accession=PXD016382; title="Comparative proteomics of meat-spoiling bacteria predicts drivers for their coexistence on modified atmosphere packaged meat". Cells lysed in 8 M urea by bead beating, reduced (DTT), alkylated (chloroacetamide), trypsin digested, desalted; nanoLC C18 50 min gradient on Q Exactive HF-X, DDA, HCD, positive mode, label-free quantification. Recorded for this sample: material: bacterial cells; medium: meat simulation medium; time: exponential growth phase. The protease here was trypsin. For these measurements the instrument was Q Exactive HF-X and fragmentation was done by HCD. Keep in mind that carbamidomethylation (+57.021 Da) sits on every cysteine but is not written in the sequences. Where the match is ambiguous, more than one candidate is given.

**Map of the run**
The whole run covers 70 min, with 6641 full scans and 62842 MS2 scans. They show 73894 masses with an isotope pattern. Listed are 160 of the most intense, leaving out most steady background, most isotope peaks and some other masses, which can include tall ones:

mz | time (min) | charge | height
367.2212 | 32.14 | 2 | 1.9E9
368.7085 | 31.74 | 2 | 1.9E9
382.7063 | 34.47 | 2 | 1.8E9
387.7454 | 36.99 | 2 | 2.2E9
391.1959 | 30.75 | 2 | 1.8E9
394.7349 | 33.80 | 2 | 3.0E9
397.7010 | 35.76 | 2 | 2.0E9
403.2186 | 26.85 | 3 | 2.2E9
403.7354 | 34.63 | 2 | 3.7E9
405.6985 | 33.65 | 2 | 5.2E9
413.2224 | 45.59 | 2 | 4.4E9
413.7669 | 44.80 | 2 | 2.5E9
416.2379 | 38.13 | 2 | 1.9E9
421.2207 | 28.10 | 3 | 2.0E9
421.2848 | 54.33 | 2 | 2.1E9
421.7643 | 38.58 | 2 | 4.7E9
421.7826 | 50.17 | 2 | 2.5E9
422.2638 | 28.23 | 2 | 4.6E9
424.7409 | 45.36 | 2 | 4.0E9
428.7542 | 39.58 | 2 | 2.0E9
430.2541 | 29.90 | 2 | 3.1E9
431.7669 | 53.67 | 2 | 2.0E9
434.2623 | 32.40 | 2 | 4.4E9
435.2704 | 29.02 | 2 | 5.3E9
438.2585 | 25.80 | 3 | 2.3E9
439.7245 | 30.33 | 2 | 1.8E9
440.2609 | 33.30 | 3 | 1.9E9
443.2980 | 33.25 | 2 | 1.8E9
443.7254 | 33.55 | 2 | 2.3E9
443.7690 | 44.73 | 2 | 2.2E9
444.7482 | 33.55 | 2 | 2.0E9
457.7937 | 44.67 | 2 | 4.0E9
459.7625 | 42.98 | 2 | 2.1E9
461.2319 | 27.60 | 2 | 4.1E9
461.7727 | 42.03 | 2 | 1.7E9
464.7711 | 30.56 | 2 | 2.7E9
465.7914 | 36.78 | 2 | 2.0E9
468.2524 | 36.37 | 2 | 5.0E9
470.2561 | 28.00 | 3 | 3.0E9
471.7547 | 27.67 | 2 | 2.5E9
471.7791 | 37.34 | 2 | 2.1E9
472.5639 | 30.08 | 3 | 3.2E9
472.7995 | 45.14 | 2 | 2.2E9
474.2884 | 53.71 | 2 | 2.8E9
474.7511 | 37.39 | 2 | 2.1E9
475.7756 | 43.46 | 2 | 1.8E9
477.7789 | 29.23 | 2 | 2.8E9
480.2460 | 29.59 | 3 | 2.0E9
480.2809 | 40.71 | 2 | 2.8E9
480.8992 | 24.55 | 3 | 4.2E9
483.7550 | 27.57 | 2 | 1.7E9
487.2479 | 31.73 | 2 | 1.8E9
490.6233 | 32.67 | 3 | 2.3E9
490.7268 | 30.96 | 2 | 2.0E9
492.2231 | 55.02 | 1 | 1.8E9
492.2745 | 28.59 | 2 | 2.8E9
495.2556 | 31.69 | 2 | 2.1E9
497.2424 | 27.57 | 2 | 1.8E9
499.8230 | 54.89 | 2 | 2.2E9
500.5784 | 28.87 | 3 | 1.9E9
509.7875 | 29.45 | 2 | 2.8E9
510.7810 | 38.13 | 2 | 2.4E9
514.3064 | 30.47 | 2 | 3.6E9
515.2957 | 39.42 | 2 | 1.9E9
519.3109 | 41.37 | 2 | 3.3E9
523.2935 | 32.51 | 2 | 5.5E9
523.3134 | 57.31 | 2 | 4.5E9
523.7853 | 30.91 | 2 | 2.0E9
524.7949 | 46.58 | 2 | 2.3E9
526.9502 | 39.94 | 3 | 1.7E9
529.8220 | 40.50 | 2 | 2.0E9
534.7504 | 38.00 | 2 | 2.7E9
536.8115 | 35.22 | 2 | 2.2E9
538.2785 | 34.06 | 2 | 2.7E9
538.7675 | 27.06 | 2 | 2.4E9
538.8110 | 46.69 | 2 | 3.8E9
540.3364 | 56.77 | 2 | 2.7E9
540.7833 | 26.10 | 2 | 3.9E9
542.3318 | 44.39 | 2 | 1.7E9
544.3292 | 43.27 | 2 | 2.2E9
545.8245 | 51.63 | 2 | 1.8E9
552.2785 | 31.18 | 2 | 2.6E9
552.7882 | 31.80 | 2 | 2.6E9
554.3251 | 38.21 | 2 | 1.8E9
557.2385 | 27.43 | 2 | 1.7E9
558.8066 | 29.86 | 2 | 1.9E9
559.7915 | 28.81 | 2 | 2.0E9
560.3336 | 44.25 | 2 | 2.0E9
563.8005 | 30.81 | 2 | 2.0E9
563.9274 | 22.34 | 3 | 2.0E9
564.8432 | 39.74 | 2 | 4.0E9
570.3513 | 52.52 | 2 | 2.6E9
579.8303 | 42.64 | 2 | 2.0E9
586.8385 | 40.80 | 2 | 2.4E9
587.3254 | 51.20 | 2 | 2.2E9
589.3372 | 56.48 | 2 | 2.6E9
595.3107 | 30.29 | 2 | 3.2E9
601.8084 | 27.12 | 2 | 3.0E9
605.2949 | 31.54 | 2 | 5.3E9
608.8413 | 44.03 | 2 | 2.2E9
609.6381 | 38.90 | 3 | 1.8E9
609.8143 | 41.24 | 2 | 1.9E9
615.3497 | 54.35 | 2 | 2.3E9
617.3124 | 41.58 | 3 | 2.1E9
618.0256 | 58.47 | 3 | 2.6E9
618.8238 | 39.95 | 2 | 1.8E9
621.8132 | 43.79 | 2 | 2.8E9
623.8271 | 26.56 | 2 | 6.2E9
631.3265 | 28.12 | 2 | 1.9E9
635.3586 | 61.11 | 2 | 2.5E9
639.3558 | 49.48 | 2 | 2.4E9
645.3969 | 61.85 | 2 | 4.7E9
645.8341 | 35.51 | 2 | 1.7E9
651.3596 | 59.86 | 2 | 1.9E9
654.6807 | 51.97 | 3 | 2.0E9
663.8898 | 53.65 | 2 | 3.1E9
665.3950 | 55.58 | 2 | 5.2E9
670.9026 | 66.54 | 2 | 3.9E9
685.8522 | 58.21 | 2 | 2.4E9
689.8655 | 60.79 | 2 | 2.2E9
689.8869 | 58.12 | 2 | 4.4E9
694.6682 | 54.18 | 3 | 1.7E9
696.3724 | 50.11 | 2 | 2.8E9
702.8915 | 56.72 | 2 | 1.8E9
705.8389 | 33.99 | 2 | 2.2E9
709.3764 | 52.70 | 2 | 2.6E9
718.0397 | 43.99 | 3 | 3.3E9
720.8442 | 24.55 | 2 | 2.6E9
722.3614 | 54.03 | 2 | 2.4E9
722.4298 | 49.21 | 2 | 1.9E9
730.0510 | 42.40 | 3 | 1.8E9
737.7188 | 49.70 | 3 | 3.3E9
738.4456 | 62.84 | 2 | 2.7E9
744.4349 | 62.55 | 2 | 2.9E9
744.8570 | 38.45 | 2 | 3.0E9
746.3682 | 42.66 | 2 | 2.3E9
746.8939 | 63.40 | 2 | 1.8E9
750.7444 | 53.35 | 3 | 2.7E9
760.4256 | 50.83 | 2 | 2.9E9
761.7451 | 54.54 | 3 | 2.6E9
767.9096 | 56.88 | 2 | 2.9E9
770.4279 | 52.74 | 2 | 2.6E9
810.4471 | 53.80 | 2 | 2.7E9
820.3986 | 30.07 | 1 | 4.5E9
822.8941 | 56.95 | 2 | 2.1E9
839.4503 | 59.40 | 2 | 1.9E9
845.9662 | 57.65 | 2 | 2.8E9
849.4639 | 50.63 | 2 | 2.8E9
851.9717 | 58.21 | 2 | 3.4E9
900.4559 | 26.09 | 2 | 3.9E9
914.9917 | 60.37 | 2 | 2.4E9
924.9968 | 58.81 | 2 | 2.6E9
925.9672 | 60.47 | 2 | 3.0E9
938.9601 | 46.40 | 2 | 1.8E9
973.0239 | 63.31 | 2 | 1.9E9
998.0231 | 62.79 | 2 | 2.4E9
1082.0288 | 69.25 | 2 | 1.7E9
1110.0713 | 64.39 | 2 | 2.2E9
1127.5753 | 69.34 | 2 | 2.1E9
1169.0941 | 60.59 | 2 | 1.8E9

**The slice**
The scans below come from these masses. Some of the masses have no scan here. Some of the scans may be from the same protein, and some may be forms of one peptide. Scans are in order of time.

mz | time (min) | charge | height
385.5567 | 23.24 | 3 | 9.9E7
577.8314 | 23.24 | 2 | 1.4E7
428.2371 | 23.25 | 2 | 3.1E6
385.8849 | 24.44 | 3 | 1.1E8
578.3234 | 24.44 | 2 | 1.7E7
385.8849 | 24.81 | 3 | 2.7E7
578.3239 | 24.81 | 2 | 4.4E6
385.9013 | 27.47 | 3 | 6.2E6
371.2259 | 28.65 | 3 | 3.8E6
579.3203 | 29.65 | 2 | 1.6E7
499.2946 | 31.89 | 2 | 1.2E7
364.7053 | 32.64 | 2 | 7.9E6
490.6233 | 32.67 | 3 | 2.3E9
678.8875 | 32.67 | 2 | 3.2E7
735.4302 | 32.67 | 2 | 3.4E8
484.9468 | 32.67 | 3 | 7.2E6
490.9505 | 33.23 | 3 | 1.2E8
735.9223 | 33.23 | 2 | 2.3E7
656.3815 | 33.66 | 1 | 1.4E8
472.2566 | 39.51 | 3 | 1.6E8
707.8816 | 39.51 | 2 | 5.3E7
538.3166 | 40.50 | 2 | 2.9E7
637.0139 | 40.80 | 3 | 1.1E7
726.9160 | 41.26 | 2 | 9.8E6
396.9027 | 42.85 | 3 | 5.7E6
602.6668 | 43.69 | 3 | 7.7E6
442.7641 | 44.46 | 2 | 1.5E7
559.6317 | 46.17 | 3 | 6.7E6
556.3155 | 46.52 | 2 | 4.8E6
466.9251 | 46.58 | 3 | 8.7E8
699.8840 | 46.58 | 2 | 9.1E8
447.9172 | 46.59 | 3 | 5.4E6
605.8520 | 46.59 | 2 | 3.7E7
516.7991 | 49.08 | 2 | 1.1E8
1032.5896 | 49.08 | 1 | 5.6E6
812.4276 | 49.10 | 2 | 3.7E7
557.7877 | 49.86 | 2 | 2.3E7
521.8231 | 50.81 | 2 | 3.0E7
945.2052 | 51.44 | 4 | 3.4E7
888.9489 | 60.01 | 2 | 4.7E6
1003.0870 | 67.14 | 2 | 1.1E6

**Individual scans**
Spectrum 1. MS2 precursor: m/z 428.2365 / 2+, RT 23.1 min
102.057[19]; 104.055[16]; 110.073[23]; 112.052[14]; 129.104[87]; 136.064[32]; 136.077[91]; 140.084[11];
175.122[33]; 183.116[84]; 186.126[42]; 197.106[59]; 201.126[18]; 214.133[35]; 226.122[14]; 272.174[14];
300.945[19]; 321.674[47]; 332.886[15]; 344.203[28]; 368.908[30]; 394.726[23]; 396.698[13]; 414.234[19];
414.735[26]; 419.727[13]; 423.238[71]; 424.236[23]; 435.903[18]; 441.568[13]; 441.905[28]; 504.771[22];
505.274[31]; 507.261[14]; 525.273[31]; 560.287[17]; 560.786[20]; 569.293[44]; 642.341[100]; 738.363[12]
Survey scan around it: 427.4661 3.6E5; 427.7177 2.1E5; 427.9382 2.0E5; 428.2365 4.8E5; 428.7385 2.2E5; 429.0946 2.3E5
Rank 1: no reliable match

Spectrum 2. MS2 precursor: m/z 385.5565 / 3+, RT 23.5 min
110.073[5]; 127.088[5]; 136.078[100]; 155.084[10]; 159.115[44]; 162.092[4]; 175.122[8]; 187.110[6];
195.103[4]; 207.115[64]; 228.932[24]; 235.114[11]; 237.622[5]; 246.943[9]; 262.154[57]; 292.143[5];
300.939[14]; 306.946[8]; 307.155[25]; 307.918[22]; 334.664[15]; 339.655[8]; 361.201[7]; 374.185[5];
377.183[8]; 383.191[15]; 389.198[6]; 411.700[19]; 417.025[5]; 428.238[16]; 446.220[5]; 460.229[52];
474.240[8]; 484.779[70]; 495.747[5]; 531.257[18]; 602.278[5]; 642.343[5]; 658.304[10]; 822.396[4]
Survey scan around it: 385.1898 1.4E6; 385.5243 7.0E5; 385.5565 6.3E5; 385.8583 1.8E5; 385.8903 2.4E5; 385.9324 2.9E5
Rank 1: SVIGRPQNQR (prob. 90%)
Source protein: Large ribosomal subunit protein uL30 (rpmD, A0AAW9JSG0)
Fragment ions: a2 at 159.115, y1 at 175.122, b2 at 187.110, y7 2+ at 428.238, y8 2+ at 484.779, y5 at 642.343

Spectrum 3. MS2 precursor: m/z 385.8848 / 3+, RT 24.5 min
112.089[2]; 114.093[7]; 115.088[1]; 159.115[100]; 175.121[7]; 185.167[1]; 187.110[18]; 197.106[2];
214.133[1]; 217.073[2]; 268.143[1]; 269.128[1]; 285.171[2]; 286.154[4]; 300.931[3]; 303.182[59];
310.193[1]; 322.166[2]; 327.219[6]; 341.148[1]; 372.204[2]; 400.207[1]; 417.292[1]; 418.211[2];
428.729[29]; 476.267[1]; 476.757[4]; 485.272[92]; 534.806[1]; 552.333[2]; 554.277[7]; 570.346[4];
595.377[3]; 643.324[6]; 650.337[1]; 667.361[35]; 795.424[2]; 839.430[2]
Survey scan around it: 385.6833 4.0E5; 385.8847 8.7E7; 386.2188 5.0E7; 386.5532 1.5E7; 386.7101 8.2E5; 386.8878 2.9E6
Compared with scan 2, the neutral mass is about 0.98 Da heavier. Recurring here: scan 2's b2 and y1. Moved by the same mass, divided by the ion's charge: that scan's y5 to 643.324, y7 2+ to 428.729, y8 2+ to 485.272.
Rank 1: SVIGRPQN(deam)QR (prob. 99%)
Source protein: Large ribosomal subunit protein uL30 (rpmD, A0AAW9JSG0)
Fragment ions: imm R-NH3 at 112.089, a2 at 159.115, y1 at 175.121, b2 at 187.110, int GR at 214.133, y2-H2O at 285.171, y2-NH3 at 286.154, y2 at 303.182, y5 2+ at 322.166, int IGR at 327.219, int PQN(deam) at 341.148, y3 at 418.211, y7 2+ at 428.729, y8-NH3 2+ at 476.757, y8 2+ at 485.272, y9 2+ at 534.806, y5 at 643.324, y7-NH3 at 839.430

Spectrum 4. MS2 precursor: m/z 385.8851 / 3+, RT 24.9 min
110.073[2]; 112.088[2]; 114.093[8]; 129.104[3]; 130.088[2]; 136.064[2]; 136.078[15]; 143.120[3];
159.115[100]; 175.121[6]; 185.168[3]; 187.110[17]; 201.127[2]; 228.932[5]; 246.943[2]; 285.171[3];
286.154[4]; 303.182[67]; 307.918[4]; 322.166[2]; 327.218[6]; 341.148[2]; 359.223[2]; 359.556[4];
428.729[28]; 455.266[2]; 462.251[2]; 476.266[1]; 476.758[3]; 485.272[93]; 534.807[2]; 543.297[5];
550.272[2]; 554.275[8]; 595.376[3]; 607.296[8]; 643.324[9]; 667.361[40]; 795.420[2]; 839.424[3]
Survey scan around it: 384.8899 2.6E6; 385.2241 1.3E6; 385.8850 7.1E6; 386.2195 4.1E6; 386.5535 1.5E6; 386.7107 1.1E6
Same precursor as scan 3 and at about the same time. Recurring here: scan 3's b2, y1, y2, y5, y5 2+, y7 2+, y8 2+ and y9 2+.
Rank 1: SVIGRPQN(deam)QR (prob. 99%)
Source protein: Large ribosomal subunit protein uL30 (rpmD, A0AAW9JSG0)
Fragment ions: imm R-NH3 at 112.088, a2 at 159.115, y1 at 175.121, b2 at 187.110, y2-H2O at 285.171, y2-NH3 at 286.154, y2 at 303.182, y5 2+ at 322.166, int IGR at 327.218, int PQN(deam) at 341.148, y7 2+ at 428.729, y8-NH3 2+ at 476.758, y8 2+ at 485.272, y9 2+ at 534.807, y5 at 643.324, y7-NH3 at 839.424

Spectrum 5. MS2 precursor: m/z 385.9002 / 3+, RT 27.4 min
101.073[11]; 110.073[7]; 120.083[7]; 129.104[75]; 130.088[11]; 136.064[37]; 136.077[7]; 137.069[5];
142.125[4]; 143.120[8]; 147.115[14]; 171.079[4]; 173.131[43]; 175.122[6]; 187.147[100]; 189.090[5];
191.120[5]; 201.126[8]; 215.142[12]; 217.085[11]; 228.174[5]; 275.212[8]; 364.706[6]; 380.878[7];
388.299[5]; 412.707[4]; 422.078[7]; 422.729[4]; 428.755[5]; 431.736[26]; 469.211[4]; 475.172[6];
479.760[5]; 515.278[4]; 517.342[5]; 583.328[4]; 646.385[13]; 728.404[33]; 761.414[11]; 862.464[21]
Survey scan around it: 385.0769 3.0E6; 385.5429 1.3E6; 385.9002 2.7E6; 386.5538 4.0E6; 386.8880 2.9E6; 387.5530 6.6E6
Rank 1: TVVKPANDAIK (prob. 85%); something else (prob. 15%)
Source protein: Large ribosomal subunit protein uL30 (rpmD, A0AAW9JSG0)
Fragment ions: y1-H2O at 129.104, y1-NH3 at 130.088, y1 at 147.115, a2 at 173.131, b2 at 201.126, y7 2+ at 364.706, y8 2+ at 428.755, int PANDA at 469.211, y7 at 728.404

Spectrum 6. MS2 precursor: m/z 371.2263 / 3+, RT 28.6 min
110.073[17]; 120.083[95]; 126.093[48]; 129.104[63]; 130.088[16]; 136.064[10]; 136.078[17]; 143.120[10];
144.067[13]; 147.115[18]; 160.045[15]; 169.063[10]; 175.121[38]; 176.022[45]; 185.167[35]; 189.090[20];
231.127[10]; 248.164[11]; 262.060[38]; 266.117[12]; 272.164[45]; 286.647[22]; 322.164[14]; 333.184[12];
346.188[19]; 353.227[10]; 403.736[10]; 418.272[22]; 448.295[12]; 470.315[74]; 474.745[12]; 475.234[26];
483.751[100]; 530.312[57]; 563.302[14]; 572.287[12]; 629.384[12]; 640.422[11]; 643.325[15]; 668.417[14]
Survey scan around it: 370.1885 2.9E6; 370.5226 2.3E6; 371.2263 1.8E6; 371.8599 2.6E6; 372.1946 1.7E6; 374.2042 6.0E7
Rank 1: DTVKHLGLTK (prob. 90%)
Source protein: Large ribosomal subunit protein uL30 (rpmD, A0AAW9JSG0)
Fragment ions: imm H at 110.073, y1-H2O at 129.104, y1-NH3 at 130.088, y1 at 147.115, a2 at 189.090, y2 at 248.164, y4 at 418.272, y8 2+ at 448.295, b5-H2O at 563.302, y6 at 668.417

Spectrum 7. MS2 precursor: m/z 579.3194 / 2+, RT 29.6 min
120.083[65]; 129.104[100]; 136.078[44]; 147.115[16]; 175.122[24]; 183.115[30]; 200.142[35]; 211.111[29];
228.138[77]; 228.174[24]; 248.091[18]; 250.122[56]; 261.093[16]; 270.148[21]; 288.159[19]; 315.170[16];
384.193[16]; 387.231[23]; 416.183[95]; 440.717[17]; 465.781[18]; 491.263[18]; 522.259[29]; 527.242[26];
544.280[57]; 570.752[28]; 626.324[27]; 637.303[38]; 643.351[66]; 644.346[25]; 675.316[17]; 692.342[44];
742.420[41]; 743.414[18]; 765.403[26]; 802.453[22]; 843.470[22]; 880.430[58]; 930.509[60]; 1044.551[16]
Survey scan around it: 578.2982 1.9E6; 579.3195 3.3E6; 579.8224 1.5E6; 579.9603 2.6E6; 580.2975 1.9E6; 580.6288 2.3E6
Rank 1: INSTVVKPAND (prob. 99%)
Source protein: Large ribosomal subunit protein uL30 (rpmD, A0AAW9JSG0)
Fragment ions: a2 at 200.142, b2-NH3 at 211.111, b2 at 228.138, y2 at 248.091, int STV-H2O at 270.148, int STV at 288.159, b3 at 315.170, int STVV at 387.231, y4 at 416.183, y5 at 544.280, y6-NH3 at 626.324, y6 at 643.351, y7 at 742.420, y8 at 843.470, y9 at 930.509, y10 at 1044.551

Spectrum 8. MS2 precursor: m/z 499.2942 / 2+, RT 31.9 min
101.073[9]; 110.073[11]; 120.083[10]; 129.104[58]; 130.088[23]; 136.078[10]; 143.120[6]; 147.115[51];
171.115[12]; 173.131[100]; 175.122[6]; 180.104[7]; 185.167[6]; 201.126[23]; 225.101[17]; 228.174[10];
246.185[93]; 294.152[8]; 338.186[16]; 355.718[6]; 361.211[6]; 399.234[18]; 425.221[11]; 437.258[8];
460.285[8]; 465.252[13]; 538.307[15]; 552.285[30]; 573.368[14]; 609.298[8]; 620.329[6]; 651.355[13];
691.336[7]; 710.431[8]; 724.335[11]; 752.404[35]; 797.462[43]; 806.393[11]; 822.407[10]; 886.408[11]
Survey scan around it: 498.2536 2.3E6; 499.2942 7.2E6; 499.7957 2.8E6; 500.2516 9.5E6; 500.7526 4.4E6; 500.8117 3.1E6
Rank 1: TVSHLVDVK (prob. 99%)
Source protein: Large ribosomal subunit protein uL30 (rpmD, A0AAW9JSG0)
Fragment ions: imm H at 110.073, y1-H2O at 129.104, y1-NH3 at 130.088, y1 at 147.115, a2 at 173.131, b2 at 201.126, int SH at 225.101, y2-H2O at 228.174, y2 at 246.185, int SHL at 338.186, y6 2+ at 355.718, y3 at 361.211, y7 2+ at 399.234, b4 at 425.221, int VSHL at 437.258, y4 at 460.285, int HLVD at 465.252, b5 at 538.307, y5 at 573.368, y6 at 710.431, b7 at 752.404, y7 at 797.462

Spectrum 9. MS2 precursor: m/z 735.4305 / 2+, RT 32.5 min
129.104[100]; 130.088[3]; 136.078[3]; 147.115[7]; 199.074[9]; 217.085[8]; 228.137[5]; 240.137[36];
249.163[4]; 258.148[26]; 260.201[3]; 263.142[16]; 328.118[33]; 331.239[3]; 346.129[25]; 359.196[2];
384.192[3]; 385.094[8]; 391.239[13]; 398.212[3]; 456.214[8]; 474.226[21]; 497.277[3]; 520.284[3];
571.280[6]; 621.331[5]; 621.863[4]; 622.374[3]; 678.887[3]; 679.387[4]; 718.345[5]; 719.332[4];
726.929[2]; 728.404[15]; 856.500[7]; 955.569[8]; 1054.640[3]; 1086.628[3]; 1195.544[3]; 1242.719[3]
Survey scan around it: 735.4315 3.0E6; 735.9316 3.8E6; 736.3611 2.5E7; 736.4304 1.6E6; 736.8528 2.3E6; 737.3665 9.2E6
Against scan 7, the neutral mass is about 312.22 Da heavier. Shared peaks include scan 7's b2. Moved by the same mass: scan 7's y4 to 728.404 (y7 here), y5 to 856.500 (y8 here), y6 to 955.569 (y9 here), y7 to 1054.640 (y10 here), y9 to 1242.719 (y12 here).
Rank 1: INSTVVKPANDAIK (prob. 99%)
Source protein: Large ribosomal subunit protein uL30 (rpmD, A0AAW9JSG0)
Fragment ions: y1-H2O at 129.104, y1-NH3 at 130.088, y1 at 147.115, b2 at 228.137, y2 at 260.201, y3 at 331.239, b4-H2O at 398.212, b5-H2O at 497.277, y12 2+ at 621.863, y13 2+ at 678.887, y13 2+ isotope at 679.387, y7 at 728.404, y8 at 856.500, y9 at 955.569, y10 at 1054.640, y12 at 1242.719

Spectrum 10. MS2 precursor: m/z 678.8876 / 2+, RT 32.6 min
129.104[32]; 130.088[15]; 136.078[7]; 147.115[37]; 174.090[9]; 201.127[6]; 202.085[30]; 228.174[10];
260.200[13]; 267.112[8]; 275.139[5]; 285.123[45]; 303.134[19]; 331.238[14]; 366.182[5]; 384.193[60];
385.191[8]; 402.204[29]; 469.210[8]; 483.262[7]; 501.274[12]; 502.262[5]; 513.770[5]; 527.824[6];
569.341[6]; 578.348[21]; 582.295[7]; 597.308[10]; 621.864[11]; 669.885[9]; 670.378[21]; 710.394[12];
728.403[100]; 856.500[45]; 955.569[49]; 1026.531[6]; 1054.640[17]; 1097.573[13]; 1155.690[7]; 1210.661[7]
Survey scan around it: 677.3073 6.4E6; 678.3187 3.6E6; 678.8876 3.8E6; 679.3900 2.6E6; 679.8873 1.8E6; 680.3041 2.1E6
Compared with scan 9, the neutral mass is about 113.09 Da lighter. The two peak together, so the shorter may have broken off the longer in the ion source. Shared peaks include scan 9's y1, y2, y3, y7, y8, y9, y10 and y12 2+.
Rank 1: NSTVVKPANDAIK (prob. 99%)
Source protein: Large ribosomal subunit protein uL30 (rpmD, A0AAW9JSG0)
Fragment ions: y1-H2O at 129.104, y1-NH3 at 130.088, y1 at 147.115, a2 at 174.090, int TV at 201.127, b2 at 202.085, int VK at 228.174, y2 at 260.200, a3 at 275.139, b3-H2O at 285.123, b3 at 303.134, y3 at 331.238, b4-H2O at 384.193, b4 at 402.204, int PANDA at 469.210, b5-H2O at 483.262, b5 at 501.274, b10 2+ at 513.770, y10 2+ at 527.824, y11-H2O 2+ at 569.341, y11 2+ at 578.348, int PANDAI at 582.295, y12 2+ at 621.864, precursor-H2O 2+ at 669.885, precursor-NH3 2+ at 670.378, y7-H2O at 710.394, y7 at 728.403, y8 at 856.500, y9 at 955.569, b10 at 1026.531, y10 at 1054.640, b11 at 1097.573, y11 at 1155.690, b12 at 1210.661

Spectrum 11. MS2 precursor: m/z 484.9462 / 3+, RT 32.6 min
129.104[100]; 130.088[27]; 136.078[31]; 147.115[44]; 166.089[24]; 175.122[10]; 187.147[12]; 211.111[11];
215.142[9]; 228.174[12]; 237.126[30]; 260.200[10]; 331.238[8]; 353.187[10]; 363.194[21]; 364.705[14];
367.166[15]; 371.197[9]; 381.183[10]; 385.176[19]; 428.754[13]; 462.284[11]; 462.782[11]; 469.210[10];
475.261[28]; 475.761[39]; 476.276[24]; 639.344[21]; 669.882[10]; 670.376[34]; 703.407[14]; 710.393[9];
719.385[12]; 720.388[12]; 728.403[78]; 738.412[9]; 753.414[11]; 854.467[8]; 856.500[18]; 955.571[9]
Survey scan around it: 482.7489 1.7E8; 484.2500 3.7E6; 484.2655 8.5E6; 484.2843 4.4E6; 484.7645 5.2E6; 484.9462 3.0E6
Against scan 9, the neutral mass is about 17.03 Da lighter. Shared peaks include scan 9's y1, y2, y3, y7, y8 and y9. Moved by the same mass, divided by the ion's charge: that scan's b2 to 211.111, y13 2+ to 670.376.
Rank 1: IN(-nh3)STVVKPANDAIK (prob. 75%); something else (prob. 25%)
Source protein: Large ribosomal subunit protein uL30 (rpmD, A0AAW9JSG0), if the peptide is right
Fragment ions: y1-H2O at 129.104, y1-NH3 at 130.088, y1 at 147.115, b2 at 211.111, y2 at 260.200, y3 at 331.238, y7 2+ at 364.705, b4-H2O at 381.183, int N(-nh3)STV at 385.176, y8 2+ at 428.754, int PANDA at 469.210, y13 2+ at 670.376, y7-H2O at 710.393, y7 at 728.403, y8 at 856.500, y9 at 955.571

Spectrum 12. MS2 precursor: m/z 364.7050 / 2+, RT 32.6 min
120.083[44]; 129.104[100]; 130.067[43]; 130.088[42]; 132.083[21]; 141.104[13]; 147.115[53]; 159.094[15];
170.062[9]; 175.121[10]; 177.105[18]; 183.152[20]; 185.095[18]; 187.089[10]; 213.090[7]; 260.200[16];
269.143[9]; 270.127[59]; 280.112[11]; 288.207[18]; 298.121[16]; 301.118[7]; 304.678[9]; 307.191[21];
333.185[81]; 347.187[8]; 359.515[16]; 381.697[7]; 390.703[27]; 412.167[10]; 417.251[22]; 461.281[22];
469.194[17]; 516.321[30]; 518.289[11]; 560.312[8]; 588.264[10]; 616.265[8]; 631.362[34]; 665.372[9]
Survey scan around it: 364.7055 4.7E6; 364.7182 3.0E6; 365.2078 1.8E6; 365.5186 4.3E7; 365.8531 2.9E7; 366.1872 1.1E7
Rank 1: PANDAIK (prob. 45%); something else (prob. 55%)
Source protein: Large ribosomal subunit protein uL30 (rpmD, A0AAW9JSG0), if the peptide is right
Fragment ions: y1-NH3 at 130.088, a2 at 141.104, y1 at 147.115, y2 at 260.200, y5 at 560.312

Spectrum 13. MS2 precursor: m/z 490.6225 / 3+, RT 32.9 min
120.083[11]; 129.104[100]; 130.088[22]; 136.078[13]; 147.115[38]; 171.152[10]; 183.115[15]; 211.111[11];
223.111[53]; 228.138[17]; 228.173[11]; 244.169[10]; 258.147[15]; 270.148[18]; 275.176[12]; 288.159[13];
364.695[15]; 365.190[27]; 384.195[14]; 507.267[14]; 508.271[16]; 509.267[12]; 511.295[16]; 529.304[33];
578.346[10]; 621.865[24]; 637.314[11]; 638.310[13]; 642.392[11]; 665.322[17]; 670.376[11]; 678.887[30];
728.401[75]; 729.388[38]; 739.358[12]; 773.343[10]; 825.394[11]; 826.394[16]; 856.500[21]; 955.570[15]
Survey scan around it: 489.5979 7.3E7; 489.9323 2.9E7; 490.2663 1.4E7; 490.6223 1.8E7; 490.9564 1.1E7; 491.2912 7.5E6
The same neutral mass as scan 9, in a different charge state and at about the same time. Shared peaks include that scan's b2, y1, y7, y8, y9, y12 2+ and y13 2+.
Rank 1: INSTVVKPANDAIK (prob. 99%)
Source protein: Large ribosomal subunit protein uL30 (rpmD, A0AAW9JSG0)
Fragment ions: y1-H2O at 129.104, y1-NH3 at 130.088, y1 at 147.115, b2-NH3 at 211.111, b2 at 228.138, int STV-H2O at 270.148, int STV at 288.159, y11 2+ at 578.346, y12 2+ at 621.865, y13-NH3 2+ at 670.376, y13 2+ at 678.887, y7 at 728.401, y8 at 856.500, y9 at 955.570

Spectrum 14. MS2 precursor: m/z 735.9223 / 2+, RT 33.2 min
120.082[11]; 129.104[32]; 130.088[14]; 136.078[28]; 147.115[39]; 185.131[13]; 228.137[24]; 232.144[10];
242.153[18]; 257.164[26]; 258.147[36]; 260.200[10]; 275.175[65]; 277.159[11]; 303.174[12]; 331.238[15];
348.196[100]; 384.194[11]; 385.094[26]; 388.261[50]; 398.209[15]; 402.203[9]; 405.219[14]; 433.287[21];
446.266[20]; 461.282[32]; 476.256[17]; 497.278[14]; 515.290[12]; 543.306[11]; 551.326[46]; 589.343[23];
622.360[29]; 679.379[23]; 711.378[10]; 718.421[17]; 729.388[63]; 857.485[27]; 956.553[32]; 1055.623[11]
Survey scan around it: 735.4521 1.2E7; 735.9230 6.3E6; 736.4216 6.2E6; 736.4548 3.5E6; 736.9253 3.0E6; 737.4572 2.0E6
Compared with scan 9, this peptide measures about 0.98 Da heavier. Recurring here: scan 9's b2, y1, y2 and y3. Moved by the same mass, divided by the ion's charge: scan 9's y7 to 729.388, y8 to 857.485, y9 to 956.553, y10 to 1055.623, y12 2+ to 622.360.
Rank 1: INSTVVKPAN(deam)DAIK (prob. 95%)
Source protein: Large ribosomal subunit protein uL30 (rpmD, A0AAW9JSG0)
Fragment ions: y1-H2O at 129.104, y1-NH3 at 130.088, y1 at 147.115, b2 at 228.137, y2 at 260.200, y3 at 331.238, b4-H2O at 398.209, int NSTV at 402.203, y4 at 446.266, b5-H2O at 497.278, b5 at 515.290, y12 2+ at 622.360, y13 2+ at 679.379, y7-H2O at 711.378, y7 at 729.388, y8 at 857.485, y9 at 956.553, y10 at 1055.623

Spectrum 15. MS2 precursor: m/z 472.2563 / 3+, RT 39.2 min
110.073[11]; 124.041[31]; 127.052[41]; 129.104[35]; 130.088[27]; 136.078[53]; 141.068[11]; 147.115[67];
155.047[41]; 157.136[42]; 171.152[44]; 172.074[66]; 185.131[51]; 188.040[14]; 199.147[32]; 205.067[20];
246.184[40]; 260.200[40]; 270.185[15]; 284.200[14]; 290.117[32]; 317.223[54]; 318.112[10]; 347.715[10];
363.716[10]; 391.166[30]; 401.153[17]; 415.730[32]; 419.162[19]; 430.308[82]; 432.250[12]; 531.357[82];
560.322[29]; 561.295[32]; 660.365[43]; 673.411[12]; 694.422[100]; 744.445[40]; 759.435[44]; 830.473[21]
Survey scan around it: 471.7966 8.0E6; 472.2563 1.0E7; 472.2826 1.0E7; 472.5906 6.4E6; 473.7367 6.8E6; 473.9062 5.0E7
Rank 1: GM(ox)VNTVSHLVDVK (prob. 90%)
Source protein: Large ribosomal subunit protein uL30 (rpmD, A0AAW9JSG0)
Fragment ions: imm H at 110.073, y1-NH3 at 130.088, b2-CH4SO at 141.068, y1 at 147.115, b2 at 205.067, y2 at 246.184, b4-NH3 at 401.153

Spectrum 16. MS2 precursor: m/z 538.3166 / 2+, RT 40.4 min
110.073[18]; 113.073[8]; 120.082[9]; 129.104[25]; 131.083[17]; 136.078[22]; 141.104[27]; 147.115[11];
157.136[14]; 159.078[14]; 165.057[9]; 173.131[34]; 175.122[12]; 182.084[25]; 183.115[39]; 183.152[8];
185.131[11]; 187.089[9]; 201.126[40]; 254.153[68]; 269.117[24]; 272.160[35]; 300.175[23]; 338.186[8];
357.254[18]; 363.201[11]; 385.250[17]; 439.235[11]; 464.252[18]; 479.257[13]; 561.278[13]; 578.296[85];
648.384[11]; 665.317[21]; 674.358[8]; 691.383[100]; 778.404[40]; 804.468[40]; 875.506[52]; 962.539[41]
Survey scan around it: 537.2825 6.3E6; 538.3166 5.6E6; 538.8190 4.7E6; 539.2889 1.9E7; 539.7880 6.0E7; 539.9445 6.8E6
Rank 1: LSALLNTTSR (prob. 99%)
Source protein: Uncharacterized protein (RAK27_18575, A0AAW9K4E5)
Fragment ions: int SA-CO at 131.083, int AL-CO at 157.136, int SA at 159.078, a2 at 173.131, y1 at 175.122, b2-H2O at 183.115, int AL at 185.131, b2 at 201.126, b3-H2O at 254.153, a4 at 357.254, y3 at 363.201, b4 at 385.250, y4 at 464.252, y5 at 578.296, y6-NH3 at 674.358, y6 at 691.383, y7 at 804.468, y8 at 875.506, y9 at 962.539

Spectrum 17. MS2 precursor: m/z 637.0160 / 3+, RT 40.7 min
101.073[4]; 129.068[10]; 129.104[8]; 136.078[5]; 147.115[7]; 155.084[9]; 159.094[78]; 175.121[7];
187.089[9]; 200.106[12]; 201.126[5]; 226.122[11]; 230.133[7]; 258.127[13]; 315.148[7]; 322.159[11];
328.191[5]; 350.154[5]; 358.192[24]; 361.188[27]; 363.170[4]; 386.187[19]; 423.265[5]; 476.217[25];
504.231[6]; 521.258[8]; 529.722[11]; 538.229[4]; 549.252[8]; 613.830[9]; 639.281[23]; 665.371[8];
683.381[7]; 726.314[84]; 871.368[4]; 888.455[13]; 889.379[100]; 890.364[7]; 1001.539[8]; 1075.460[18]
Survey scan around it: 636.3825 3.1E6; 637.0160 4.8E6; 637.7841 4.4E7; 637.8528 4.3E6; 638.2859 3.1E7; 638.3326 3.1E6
Rank 1: EKNPTLPQIDEQGNVVK (prob. 90%)
Source protein: Uncharacterized protein (RAK27_18575, A0AAW9K4E5)
Fragment ions: imm Q at 101.073, y1-H2O at 129.104, y1 at 147.115, b4-H2O 2+ at 226.122, y11 2+ at 613.830, b6-H2O at 665.371, b6 at 683.381, y8 at 888.455, y9 at 1001.539

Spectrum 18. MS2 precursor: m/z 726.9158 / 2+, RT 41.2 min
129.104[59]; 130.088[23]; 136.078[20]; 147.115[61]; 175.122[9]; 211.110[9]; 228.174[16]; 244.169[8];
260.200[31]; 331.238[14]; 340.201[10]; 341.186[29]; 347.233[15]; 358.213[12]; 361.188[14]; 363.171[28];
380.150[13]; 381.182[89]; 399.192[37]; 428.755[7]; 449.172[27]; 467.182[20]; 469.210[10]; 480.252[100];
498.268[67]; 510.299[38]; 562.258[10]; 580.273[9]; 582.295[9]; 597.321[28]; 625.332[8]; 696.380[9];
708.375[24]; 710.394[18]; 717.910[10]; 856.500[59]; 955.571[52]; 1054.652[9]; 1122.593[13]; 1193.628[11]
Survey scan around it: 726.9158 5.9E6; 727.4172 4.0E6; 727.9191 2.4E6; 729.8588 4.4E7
Relative to scan 13, the neutral mass is about 17.03 Da lighter. Shared peaks include scan 13's y1, y8 and y9. Shifted by that mass: scan 13's b2 to 211.110.
Rank 1: IN(-nh3)STVVKPANDAIK (prob. 70%); something else (prob. 30%)
Source protein: Large ribosomal subunit protein uL30 (rpmD, A0AAW9JSG0), if the peptide is right
Fragment ions: y1-H2O at 129.104, y1-NH3 at 130.088, y1 at 147.115, b2 at 211.110, int VK at 228.174, y2 at 260.200, y3 at 331.238, b4-H2O at 381.182, b4 at 399.192, y8 2+ at 428.755, int PANDA at 469.210, b5-H2O at 480.252, int PANDAI at 582.295, y7-H2O at 710.394, precursor-H2O 2+ at 717.910, y8 at 856.500, y9 at 955.571, b11 at 1122.593, b12 at 1193.628

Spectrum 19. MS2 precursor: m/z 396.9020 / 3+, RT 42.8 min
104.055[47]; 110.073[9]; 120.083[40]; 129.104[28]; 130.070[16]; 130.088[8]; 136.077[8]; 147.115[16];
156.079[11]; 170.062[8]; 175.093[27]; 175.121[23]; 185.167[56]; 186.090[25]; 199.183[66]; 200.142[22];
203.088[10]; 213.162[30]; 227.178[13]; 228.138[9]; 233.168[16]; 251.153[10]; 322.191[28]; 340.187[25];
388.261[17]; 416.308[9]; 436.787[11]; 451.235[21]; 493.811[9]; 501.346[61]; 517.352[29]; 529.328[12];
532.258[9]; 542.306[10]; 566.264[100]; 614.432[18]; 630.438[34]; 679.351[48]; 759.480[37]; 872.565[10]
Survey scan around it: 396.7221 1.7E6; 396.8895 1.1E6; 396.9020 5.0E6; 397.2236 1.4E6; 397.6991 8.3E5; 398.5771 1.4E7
Rank 1: MANLEITLKR (prob. 99%)
Source protein: Large ribosomal subunit protein uL30 (rpmD, A0AAW9JSG0)
Fragment ions: imm M at 104.055, a2 at 175.093, y1 at 175.121, y3-NH3 2+ at 200.142, b2 at 203.088, y3 at 416.308, y7 2+ at 436.787, y8 2+ at 493.811, y4 at 517.352, y9 2+ at 529.328, y5 at 630.438, y6 at 759.480, y7 at 872.565

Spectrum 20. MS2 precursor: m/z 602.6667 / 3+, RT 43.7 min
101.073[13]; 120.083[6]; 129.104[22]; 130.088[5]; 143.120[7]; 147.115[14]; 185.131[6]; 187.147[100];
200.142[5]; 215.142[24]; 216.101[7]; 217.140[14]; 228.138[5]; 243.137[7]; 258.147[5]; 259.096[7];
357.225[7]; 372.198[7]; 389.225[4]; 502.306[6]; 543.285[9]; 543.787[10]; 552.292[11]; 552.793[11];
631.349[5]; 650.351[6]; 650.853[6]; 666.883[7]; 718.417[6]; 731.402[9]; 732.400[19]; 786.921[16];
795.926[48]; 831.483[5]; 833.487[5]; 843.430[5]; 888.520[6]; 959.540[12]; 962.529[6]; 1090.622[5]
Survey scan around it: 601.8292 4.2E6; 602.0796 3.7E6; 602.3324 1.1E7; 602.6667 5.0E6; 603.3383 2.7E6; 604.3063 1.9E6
Rank 1: TIEEIEKETESQLKK via the M+1 peak (prob. 99%)
Source protein: Uncharacterized protein (RAK27_18575, A0AAW9K4E5)
Fragment ions: imm Q at 101.073, y1-H2O at 129.104, y1-NH3 at 130.088, y1 at 147.115, a2 at 187.147, b2 at 215.142, int SQ at 216.101, int IE at 243.137, int EK at 258.147, int EE at 259.096, y11 2+ at 666.883, y12 2+ at 731.402, y13-H2O 2+ at 786.921, y13 2+ at 795.926, y7 at 833.487, y8 at 962.529, y9 at 1090.622

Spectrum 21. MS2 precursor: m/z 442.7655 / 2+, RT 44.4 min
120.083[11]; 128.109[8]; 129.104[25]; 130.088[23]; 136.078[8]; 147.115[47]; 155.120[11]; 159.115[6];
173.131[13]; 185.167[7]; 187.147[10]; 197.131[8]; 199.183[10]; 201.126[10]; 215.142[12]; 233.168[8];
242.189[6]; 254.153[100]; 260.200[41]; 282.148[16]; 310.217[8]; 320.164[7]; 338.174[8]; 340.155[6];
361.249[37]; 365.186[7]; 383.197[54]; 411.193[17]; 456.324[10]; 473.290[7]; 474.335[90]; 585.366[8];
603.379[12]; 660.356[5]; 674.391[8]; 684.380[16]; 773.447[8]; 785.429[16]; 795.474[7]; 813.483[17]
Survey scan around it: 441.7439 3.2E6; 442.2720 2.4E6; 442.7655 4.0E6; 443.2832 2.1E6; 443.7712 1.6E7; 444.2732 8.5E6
Rank 1: AN(-nh3)LEITLK (prob. 75%); something else (prob. 25%)
Source protein: Large ribosomal subunit protein uL30 (rpmD, A0AAW9JSG0), if the peptide is right
Fragment ions: y1-H2O at 129.104, y1-NH3 at 130.088, y1 at 147.115, int IT-CO at 187.147, int IT-H2O at 197.131, int IT at 215.142, y2-H2O at 242.189, a3 at 254.153, y2 at 260.200, b3 at 282.148, int N(-nh3)LE at 340.155, y3 at 361.249, a4 at 383.197, b4 at 411.193, y4-H2O at 456.324, y4 at 474.335, y5-H2O at 585.366, y5 at 603.379, y7-H2O at 795.474, y7 at 813.483

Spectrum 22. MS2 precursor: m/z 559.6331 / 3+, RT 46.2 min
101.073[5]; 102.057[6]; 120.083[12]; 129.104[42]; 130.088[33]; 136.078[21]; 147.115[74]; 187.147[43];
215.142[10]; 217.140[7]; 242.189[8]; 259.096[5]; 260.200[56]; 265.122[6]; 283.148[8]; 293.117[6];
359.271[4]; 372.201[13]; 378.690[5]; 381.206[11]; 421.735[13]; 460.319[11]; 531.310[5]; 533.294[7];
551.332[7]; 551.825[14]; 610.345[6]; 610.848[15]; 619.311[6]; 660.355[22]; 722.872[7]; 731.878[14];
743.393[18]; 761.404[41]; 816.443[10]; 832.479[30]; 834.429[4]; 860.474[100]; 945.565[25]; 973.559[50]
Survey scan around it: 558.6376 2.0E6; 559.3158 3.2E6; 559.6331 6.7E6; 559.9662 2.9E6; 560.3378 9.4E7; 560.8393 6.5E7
Rank 1: TIEEIEKETESQLK (prob. 90%)
Source protein: Uncharacterized protein (RAK27_18575, A0AAW9K4E5)
Fragment ions: imm Q at 101.073, imm E at 102.057, y1-H2O at 129.104, y1-NH3 at 130.088, y1 at 147.115, a2 at 187.147, b2 at 215.142, y2-H2O at 242.189, y2 at 260.200, y12-H2O 2+ at 722.872, y12 2+ at 731.878, y7 at 834.429
Looks chimeric with: RNIFETVIK [z=2] - y3 at 359.271, y4 at 460.319, b4 at 531.310, b5 at 660.355, b6 at 761.404, b7 at 860.474, b8 at 973.559

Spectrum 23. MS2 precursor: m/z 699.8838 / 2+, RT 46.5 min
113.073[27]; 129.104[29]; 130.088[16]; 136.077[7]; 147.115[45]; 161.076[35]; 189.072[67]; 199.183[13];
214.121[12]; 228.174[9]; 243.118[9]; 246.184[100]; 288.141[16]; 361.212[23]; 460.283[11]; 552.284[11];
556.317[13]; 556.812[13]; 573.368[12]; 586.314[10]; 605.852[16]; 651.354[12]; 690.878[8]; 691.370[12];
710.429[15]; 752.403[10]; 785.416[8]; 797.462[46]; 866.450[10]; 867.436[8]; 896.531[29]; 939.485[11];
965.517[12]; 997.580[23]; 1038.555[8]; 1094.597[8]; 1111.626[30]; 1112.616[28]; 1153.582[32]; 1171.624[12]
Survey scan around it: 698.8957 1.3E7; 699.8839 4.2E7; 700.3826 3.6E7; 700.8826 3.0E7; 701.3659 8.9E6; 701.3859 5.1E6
Compared with scan 15, this peptide measures about 15.99 Da lighter. Shared peaks include that scan's y1 and y2. Moved by the same mass: scan 15's b2 to 189.072.
Rank 1: GMVNTVSHLVDVK (prob. 99%)
Source protein: Large ribosomal subunit protein uL30 (rpmD, A0AAW9JSG0)
Fragment ions: y1-H2O at 129.104, y1-NH3 at 130.088, y1 at 147.115, a2 at 161.076, b2 at 189.072, int VN at 214.121, y2-H2O at 228.174, y2 at 246.184, b3 at 288.141, y3 at 361.212, y4 at 460.283, y10 2+ at 556.317, y5 at 573.368, y11 2+ at 605.852, precursor-H2O 2+ at 690.878, precursor-NH3 2+ at 691.370, y6 at 710.429, y7 at 797.462, y8 at 896.531, b9 at 939.485, y9 at 997.580, b10 at 1038.555, y10-NH3 at 1094.597, y10 at 1111.626, b11 at 1153.582

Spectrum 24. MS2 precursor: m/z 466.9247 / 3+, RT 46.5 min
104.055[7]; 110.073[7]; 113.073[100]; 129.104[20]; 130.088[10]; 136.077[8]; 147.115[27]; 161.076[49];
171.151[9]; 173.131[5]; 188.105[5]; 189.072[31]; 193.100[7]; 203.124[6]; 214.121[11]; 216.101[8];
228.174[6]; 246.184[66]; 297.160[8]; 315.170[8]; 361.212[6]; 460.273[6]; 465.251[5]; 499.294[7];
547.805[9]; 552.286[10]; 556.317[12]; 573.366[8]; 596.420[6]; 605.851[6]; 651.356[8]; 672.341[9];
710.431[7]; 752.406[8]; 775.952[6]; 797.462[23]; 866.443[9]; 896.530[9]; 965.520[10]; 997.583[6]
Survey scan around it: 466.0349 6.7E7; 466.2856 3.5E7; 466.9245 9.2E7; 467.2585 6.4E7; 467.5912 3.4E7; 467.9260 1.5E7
Same neutral mass as scan 23, at another charge and at about the same time. The peaks in common include that scan's y3, y5, y6, y7, y8, y9, y10 2+ and y11 2+.
Rank 1: GMVNTVSHLVDVK (prob. 99%)
Source protein: Large ribosomal subunit protein uL30 (rpmD, A0AAW9JSG0)
Fragment ions: imm M at 104.055, imm H at 110.073, y1-H2O at 129.104, y1-NH3 at 130.088, y1 at 147.115, a2 at 161.076, int NT-CO at 188.105, b2 at 189.072, int VN at 214.121, int NT at 216.101, y2-H2O at 228.174, y2 at 246.184, int VNT-H2O at 297.160, int VNT at 315.170, y3 at 361.212, int HLVD at 465.251, y9 2+ at 499.294, y10-NH3 2+ at 547.805, y10 2+ at 556.317, y5 at 573.366, y11 2+ at 605.851, y6 at 710.431, y7 at 797.462, y8 at 896.530, y9 at 997.583

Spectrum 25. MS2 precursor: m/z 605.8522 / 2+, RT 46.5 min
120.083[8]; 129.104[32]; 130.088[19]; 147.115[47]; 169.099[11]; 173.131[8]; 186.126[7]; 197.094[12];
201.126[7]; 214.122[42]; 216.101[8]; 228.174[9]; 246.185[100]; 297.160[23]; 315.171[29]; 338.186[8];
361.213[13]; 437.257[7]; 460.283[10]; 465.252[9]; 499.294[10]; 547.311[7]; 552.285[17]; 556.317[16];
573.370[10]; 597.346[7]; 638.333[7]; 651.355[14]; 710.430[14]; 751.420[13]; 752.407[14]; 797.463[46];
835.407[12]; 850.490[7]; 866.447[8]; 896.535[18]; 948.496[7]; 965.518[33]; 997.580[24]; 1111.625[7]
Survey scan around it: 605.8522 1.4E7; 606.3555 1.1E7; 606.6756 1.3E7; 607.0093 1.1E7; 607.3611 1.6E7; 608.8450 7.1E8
Against scan 24, this peptide measures about 188.06 Da lighter. The two peak together, so the shorter may have broken off the longer in the ion source. Shared peaks include that scan's y3, y5, y6, y7, y8, y9, y9 2+ and y10 2+.
Rank 1: VNTVSHLVDVK (prob. 99%)
Source protein: Large ribosomal subunit protein uL30 (rpmD, A0AAW9JSG0)
Fragment ions: y1-H2O at 129.104, y1-NH3 at 130.088, y1 at 147.115, int TV-CO at 173.131, a2 at 186.126, b2-NH3 at 197.094, int TV at 201.126, b2 at 214.122, int NT at 216.101, y2-H2O at 228.174, y2 at 246.185, b3-H2O at 297.160, b3 at 315.171, int SHL at 338.186, y3 at 361.213, int VSHL at 437.257, y4 at 460.283, int HLVD at 465.252, y9 2+ at 499.294, y10-H2O 2+ at 547.311, y10 2+ at 556.317, y5 at 573.370, b6 at 638.333, y6 at 710.430, b7 at 751.420, y7 at 797.463, b8 at 850.490, y8 at 896.535, b9-NH3 at 948.496, b9 at 965.518, y9 at 997.580, y10 at 1111.625

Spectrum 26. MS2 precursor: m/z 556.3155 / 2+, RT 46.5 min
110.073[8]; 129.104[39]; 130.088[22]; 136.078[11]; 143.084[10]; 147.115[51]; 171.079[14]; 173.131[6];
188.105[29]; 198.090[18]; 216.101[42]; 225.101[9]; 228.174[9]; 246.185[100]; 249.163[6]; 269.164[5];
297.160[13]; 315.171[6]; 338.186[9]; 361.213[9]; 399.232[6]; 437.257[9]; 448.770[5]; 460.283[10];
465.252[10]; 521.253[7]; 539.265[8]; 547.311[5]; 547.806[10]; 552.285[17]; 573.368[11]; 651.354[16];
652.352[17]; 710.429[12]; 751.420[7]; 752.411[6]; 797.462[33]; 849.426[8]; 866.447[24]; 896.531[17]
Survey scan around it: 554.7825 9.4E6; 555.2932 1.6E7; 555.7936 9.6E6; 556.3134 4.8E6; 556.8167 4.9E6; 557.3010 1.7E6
Relative to scan 25, this peptide measures about 99.07 Da lighter. Recurring here: scan 25's y1, y2, y3, y4, y5, y6, y7 and y8. Moved by the same mass: that scan's b3 to 216.101 (b2 here), b6 to 539.265 (b5 here), b7 to 652.352 (b6 here), b8 to 751.420 (b7 here), b9 to 866.447 (b8 here).
Rank 1: NTVSHLVDVK (prob. 99%)
Source protein: Large ribosomal subunit protein uL30 (rpmD, A0AAW9JSG0)
Fragment ions: imm H at 110.073, y1-H2O at 129.104, y1-NH3 at 130.088, y1 at 147.115, a2 at 188.105, b2-H2O at 198.090, b2 at 216.101, int SH at 225.101, y2-H2O at 228.174, y2 at 246.185, b3-H2O at 297.160, b3 at 315.171, int SHL at 338.186, y3 at 361.213, y7 2+ at 399.232, int VSHL at 437.257, y8 2+ at 448.770, y4 at 460.283, int HLVD at 465.252, b5-H2O at 521.253, b5 at 539.265, precursor-H2O 2+ at 547.311, precursor-NH3 2+ at 547.806, y5 at 573.368, b6 at 652.352, y6 at 710.429, b7 at 751.420, y7 at 797.462, b8-NH3 at 849.426, b8 at 866.447, y8 at 896.531

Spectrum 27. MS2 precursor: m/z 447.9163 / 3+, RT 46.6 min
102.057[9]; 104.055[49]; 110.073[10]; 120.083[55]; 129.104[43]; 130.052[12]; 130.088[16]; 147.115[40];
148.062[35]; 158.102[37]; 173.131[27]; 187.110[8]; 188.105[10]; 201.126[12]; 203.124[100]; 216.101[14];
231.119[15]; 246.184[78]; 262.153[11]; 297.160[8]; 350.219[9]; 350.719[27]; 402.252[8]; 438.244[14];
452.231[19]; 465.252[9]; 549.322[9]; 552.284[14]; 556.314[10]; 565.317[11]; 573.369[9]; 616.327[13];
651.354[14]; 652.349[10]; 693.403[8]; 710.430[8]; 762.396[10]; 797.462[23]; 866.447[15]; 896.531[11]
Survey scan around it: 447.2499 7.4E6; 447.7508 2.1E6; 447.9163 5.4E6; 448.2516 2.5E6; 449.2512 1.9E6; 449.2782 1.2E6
Relative to scan 24, this peptide measures about 57.03 Da lighter. The two peak together, so the shorter may have broken off the longer in the ion source. The peaks in common include scan 24's y1, y2, y5, y6, y7, y8 and y10 2+.
Rank 1: MVNTVSHLVDVK (prob. 99%)
Source protein: Large ribosomal subunit protein uL30 (rpmD, A0AAW9JSG0)
Fragment ions: imm M at 104.055, imm H at 110.073, y1-H2O at 129.104, y1-NH3 at 130.088, y1 at 147.115, int TV-CO at 173.131, int VS at 187.110, int NT-CO at 188.105, int TV at 201.126, a2 at 203.124, int NT at 216.101, b2 at 231.119, y2 at 246.184, int HLVD at 465.252, y10 2+ at 556.314, y5 at 573.369, y6-NH3 at 693.403, y6 at 710.430, y7 at 797.462, y8 at 896.531

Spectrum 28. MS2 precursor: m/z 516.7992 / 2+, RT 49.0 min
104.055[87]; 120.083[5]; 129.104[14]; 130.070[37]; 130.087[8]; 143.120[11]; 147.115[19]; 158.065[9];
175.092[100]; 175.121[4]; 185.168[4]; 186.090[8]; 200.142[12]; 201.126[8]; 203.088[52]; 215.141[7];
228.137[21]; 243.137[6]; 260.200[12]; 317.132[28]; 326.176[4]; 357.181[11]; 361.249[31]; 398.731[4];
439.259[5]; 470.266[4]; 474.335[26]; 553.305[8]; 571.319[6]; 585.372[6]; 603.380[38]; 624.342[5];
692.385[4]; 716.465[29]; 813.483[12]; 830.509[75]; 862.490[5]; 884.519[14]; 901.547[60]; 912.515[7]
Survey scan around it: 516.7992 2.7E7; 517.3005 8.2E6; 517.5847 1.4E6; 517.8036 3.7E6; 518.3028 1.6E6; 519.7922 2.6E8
Relative to scan 19, this peptide measures about 156.10 Da lighter. The peaks in common include that scan's b2. Moved by the same mass: scan 19's y3 to 260.200 (y2 here), y4 to 361.249 (y3 here), y5 to 474.335 (y4 here), y6 to 603.380 (y5 here), y7 to 716.465 (y6 here).
Rank 1: MANLEITLK (prob. 99%)
Source protein: Large ribosomal subunit protein uL30 (rpmD, A0AAW9JSG0)
Fragment ions: imm M at 104.055, y1-H2O at 129.104, y1-NH3 at 130.087, y1 at 147.115, a2 at 175.092, int AN at 186.090, int NL-CO at 200.142, b2 at 203.088, int IT at 215.141, int NL at 228.137, int LE at 243.137, y2 at 260.200, b3 at 317.132, int NLE at 357.181, y3 at 361.249, int NLEI at 470.266, y4 at 474.335, y5-H2O at 585.372, y5 at 603.380, y6 at 716.465, y7-NH3 at 813.483, y7 at 830.509, y8-NH3 at 884.519, y8 at 901.547

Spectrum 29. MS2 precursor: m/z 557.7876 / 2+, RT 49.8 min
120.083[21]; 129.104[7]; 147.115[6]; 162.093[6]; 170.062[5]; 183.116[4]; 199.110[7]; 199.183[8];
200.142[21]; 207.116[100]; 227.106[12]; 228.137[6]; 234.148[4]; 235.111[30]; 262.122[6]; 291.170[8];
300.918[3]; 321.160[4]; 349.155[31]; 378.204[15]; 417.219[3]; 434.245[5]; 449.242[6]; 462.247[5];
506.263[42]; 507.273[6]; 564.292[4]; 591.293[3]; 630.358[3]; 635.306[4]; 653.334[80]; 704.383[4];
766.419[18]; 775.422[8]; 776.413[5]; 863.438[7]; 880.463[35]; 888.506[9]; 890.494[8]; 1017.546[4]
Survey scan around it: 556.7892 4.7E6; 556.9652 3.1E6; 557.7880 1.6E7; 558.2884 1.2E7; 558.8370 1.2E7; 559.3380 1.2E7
Rank 1: SFNIFGASGSK (prob. 99%)
Source protein: Uncharacterized protein (RAK27_18575, A0AAW9K4E5)
Fragment ions: imm F at 120.083, y1-H2O at 129.104, y1 at 147.115, int NI-CO at 200.142, a2 at 207.116, int NI at 228.137, y2 at 234.148, b2 at 235.111, int FN at 262.122, y3 at 291.170, a3 at 321.160, b3 at 349.155, y4 at 378.204, y5 at 449.242, y6 at 506.263, y7 at 653.334, y8 at 766.419, y9-NH3 at 863.438, y9 at 880.463

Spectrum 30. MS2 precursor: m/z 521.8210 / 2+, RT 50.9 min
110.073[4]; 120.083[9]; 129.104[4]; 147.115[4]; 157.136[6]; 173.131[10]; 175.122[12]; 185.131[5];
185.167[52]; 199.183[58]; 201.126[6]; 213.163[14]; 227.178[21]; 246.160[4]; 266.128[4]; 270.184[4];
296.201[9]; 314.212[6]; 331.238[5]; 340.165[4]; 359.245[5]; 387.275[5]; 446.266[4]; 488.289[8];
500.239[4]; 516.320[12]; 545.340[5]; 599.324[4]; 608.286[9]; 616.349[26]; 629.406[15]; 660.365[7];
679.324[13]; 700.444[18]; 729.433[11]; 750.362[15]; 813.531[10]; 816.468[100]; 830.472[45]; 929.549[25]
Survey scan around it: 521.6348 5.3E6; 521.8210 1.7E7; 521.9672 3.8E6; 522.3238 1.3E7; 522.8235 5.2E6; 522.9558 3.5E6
Rank 1: IVGLDVDLAK (prob. 90%)
Source protein: Amino acid ABC transporter substrate-binding protein (RAK27_16345, A0AAW9JY36)
Fragment ions: y1-H2O at 129.104, y1 at 147.115, a2 at 185.167, y2-NH3 at 201.126, b2 at 213.163, b3 at 270.184, y3-NH3 at 314.212, y3 at 331.238, y4 at 446.266, y5 at 545.340, y6 at 660.365, y8 at 830.472, y9 at 929.549
Looks chimeric with: HQVENAALALEVLR [z=3] - y1 at 175.122, b2 at 266.128, y3 at 387.275, y4 at 516.320, b5 at 608.286, y5 at 629.406, b6 at 679.324, y6 at 700.444, b7 at 750.362, y7 at 813.531

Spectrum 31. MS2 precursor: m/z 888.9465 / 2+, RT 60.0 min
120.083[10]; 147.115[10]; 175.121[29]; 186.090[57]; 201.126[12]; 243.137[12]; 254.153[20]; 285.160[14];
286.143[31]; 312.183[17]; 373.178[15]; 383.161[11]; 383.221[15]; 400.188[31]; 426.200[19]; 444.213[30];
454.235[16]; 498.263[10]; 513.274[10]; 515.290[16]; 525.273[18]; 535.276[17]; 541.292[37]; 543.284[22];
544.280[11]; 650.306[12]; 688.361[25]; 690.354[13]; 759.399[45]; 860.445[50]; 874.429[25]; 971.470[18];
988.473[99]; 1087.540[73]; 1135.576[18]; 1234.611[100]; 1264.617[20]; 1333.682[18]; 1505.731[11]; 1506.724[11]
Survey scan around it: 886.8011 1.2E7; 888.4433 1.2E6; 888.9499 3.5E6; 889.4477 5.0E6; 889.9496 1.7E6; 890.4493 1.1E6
Rank 1: ANVDIEFQPIDWAMK (prob. 99%)
Source protein: Amino acid ABC transporter substrate-binding protein (RAK27_16345, A0AAW9JY36)
Fragment ions: imm F at 120.083, y1 at 147.115, b2 at 186.090, b3 at 285.160, b4-NH3 at 383.161, b4 at 400.188, int QPID at 454.235, b5 at 513.274, y4 at 535.276, y5 at 650.306, y7 at 860.445, y8-NH3 at 971.470, y9 at 1135.576, y10 at 1264.617

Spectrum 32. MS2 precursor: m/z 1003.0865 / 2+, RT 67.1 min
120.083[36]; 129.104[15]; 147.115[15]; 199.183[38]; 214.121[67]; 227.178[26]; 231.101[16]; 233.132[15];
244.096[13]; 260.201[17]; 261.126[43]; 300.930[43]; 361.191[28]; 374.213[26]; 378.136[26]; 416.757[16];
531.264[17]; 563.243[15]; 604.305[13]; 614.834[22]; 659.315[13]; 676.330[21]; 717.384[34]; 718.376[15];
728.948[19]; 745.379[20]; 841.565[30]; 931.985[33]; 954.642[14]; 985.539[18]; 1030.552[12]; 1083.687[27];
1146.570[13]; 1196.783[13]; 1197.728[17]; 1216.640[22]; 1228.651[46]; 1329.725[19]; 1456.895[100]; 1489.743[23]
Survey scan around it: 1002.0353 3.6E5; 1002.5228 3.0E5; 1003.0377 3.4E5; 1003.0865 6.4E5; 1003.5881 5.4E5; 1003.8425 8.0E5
Rank 1: VNFSTPYLEIGQAIIVLK (prob. 99%)
Source protein: Amino acid ABC transporter substrate-binding protein (RAK27_16345, A0AAW9JY36)
Fragment ions: imm F at 120.083, y1-H2O at 129.104, y1 at 147.115, b2 at 214.121, y2 at 260.201, b3 at 361.191, int PYL at 374.213, b5-H2O at 531.264, y13 2+ at 728.948, y8 at 841.565, y9 at 954.642, y10 at 1083.687, y11 at 1196.783, y13 at 1456.895

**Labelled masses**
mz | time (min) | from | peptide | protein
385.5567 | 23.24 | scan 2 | SVIGRPQNQR | rpmD
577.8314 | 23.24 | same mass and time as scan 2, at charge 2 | SVIGRPQNQR | rpmD
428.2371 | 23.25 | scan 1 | unknown | -
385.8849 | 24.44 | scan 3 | SVIGRPQN(deam)QR | rpmD
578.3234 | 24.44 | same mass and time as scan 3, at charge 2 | SVIGRPQN(deam)QR | rpmD
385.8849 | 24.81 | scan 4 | SVIGRPQN(deam)QR | rpmD
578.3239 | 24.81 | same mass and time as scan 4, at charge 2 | SVIGRPQN(deam)QR | rpmD
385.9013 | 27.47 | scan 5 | TVVKPANDAIK | rpmD
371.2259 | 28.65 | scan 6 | DTVKHLGLTK | rpmD
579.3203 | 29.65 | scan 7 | INSTVVKPAND | rpmD
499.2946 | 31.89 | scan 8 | TVSHLVDVK | rpmD
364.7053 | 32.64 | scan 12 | PANDAIK (only a guess) | rpmD, if the peptide is right
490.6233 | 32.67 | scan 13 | INSTVVKPANDAIK | rpmD
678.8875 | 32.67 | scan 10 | NSTVVKPANDAIK | rpmD
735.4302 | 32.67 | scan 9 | INSTVVKPANDAIK | rpmD
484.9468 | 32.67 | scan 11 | IN(-nh3)STVVKPANDAIK (uncertain) | rpmD, if the peptide is right
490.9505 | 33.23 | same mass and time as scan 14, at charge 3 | INSTVVKPAN(deam)DAIK | rpmD
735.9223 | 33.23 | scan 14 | INSTVVKPAN(deam)DAIK | rpmD
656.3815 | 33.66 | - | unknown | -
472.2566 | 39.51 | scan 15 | GM(ox)VNTVSHLVDVK | rpmD
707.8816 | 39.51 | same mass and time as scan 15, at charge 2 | GM(ox)VNTVSHLVDVK | rpmD
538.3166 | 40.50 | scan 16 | LSALLNTTSR | Uncharacterized protein (A0AAW9K4E5)
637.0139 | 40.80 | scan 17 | EKNPTLPQIDEQGNVVK | Uncharacterized protein (A0AAW9K4E5)
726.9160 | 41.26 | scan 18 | IN(-nh3)STVVKPANDAIK (uncertain) | rpmD, if the peptide is right
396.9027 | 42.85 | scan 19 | MANLEITLKR | rpmD
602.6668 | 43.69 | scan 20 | TIEEIEKETESQLKK via the M+1 peak | Uncharacterized protein (A0AAW9K4E5)
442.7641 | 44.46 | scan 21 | AN(-nh3)LEITLK (uncertain) | rpmD, if the peptide is right
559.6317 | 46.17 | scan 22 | TIEEIEKETESQLK | Uncharacterized protein (A0AAW9K4E5)
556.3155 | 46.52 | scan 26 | NTVSHLVDVK | rpmD
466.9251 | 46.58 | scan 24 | GMVNTVSHLVDVK | rpmD
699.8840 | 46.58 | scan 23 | GMVNTVSHLVDVK | rpmD
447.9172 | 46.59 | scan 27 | MVNTVSHLVDVK | rpmD
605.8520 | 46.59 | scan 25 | VNTVSHLVDVK | rpmD
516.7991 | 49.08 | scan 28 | MANLEITLK | rpmD
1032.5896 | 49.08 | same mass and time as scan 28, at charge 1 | MANLEITLK | rpmD
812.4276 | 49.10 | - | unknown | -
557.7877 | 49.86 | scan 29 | SFNIFGASGSK | Uncharacterized protein (A0AAW9K4E5)
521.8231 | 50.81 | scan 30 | IVGLDVDLAK | Amino acid ABC transporter substrate-binding protein (A0AAW9JY36)
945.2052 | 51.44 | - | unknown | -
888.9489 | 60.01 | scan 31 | ANVDIEFQPIDWAMK | Amino acid ABC transporter substrate-binding protein (A0AAW9JY36)
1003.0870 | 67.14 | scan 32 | VNFSTPYLEIGQAIIVLK | Amino acid ABC transporter substrate-binding protein (A0AAW9JY36)

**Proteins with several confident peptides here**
- Scans 2, 3, 4, 5, 6, 7, 8, 9, 10, 13, 14, 15, 19, 23, 24, 25, 26, 27 and 28: 13 peptides of Large ribosomal subunit protein uL30 (rpmD, A0AAW9JSG0). These scans cover residues 1-57 of its 59 residues. Scans 11, 12, 18 and 21 may belong here too.
- Scans 16, 17, 20, 22 and 29: 5 peptides of Uncharacterized protein (RAK27_18575, A0AAW9K4E5). These scans cover residues 6-16, 85-94 and 143-174 of its 180 residues.
- Scans 30, 31 and 32: 3 peptides of Amino acid ABC transporter substrate-binding protein (RAK27_16345, A0AAW9JY36). These scans cover residues 54-63, 69-83 and 109-126 of its 259 residues.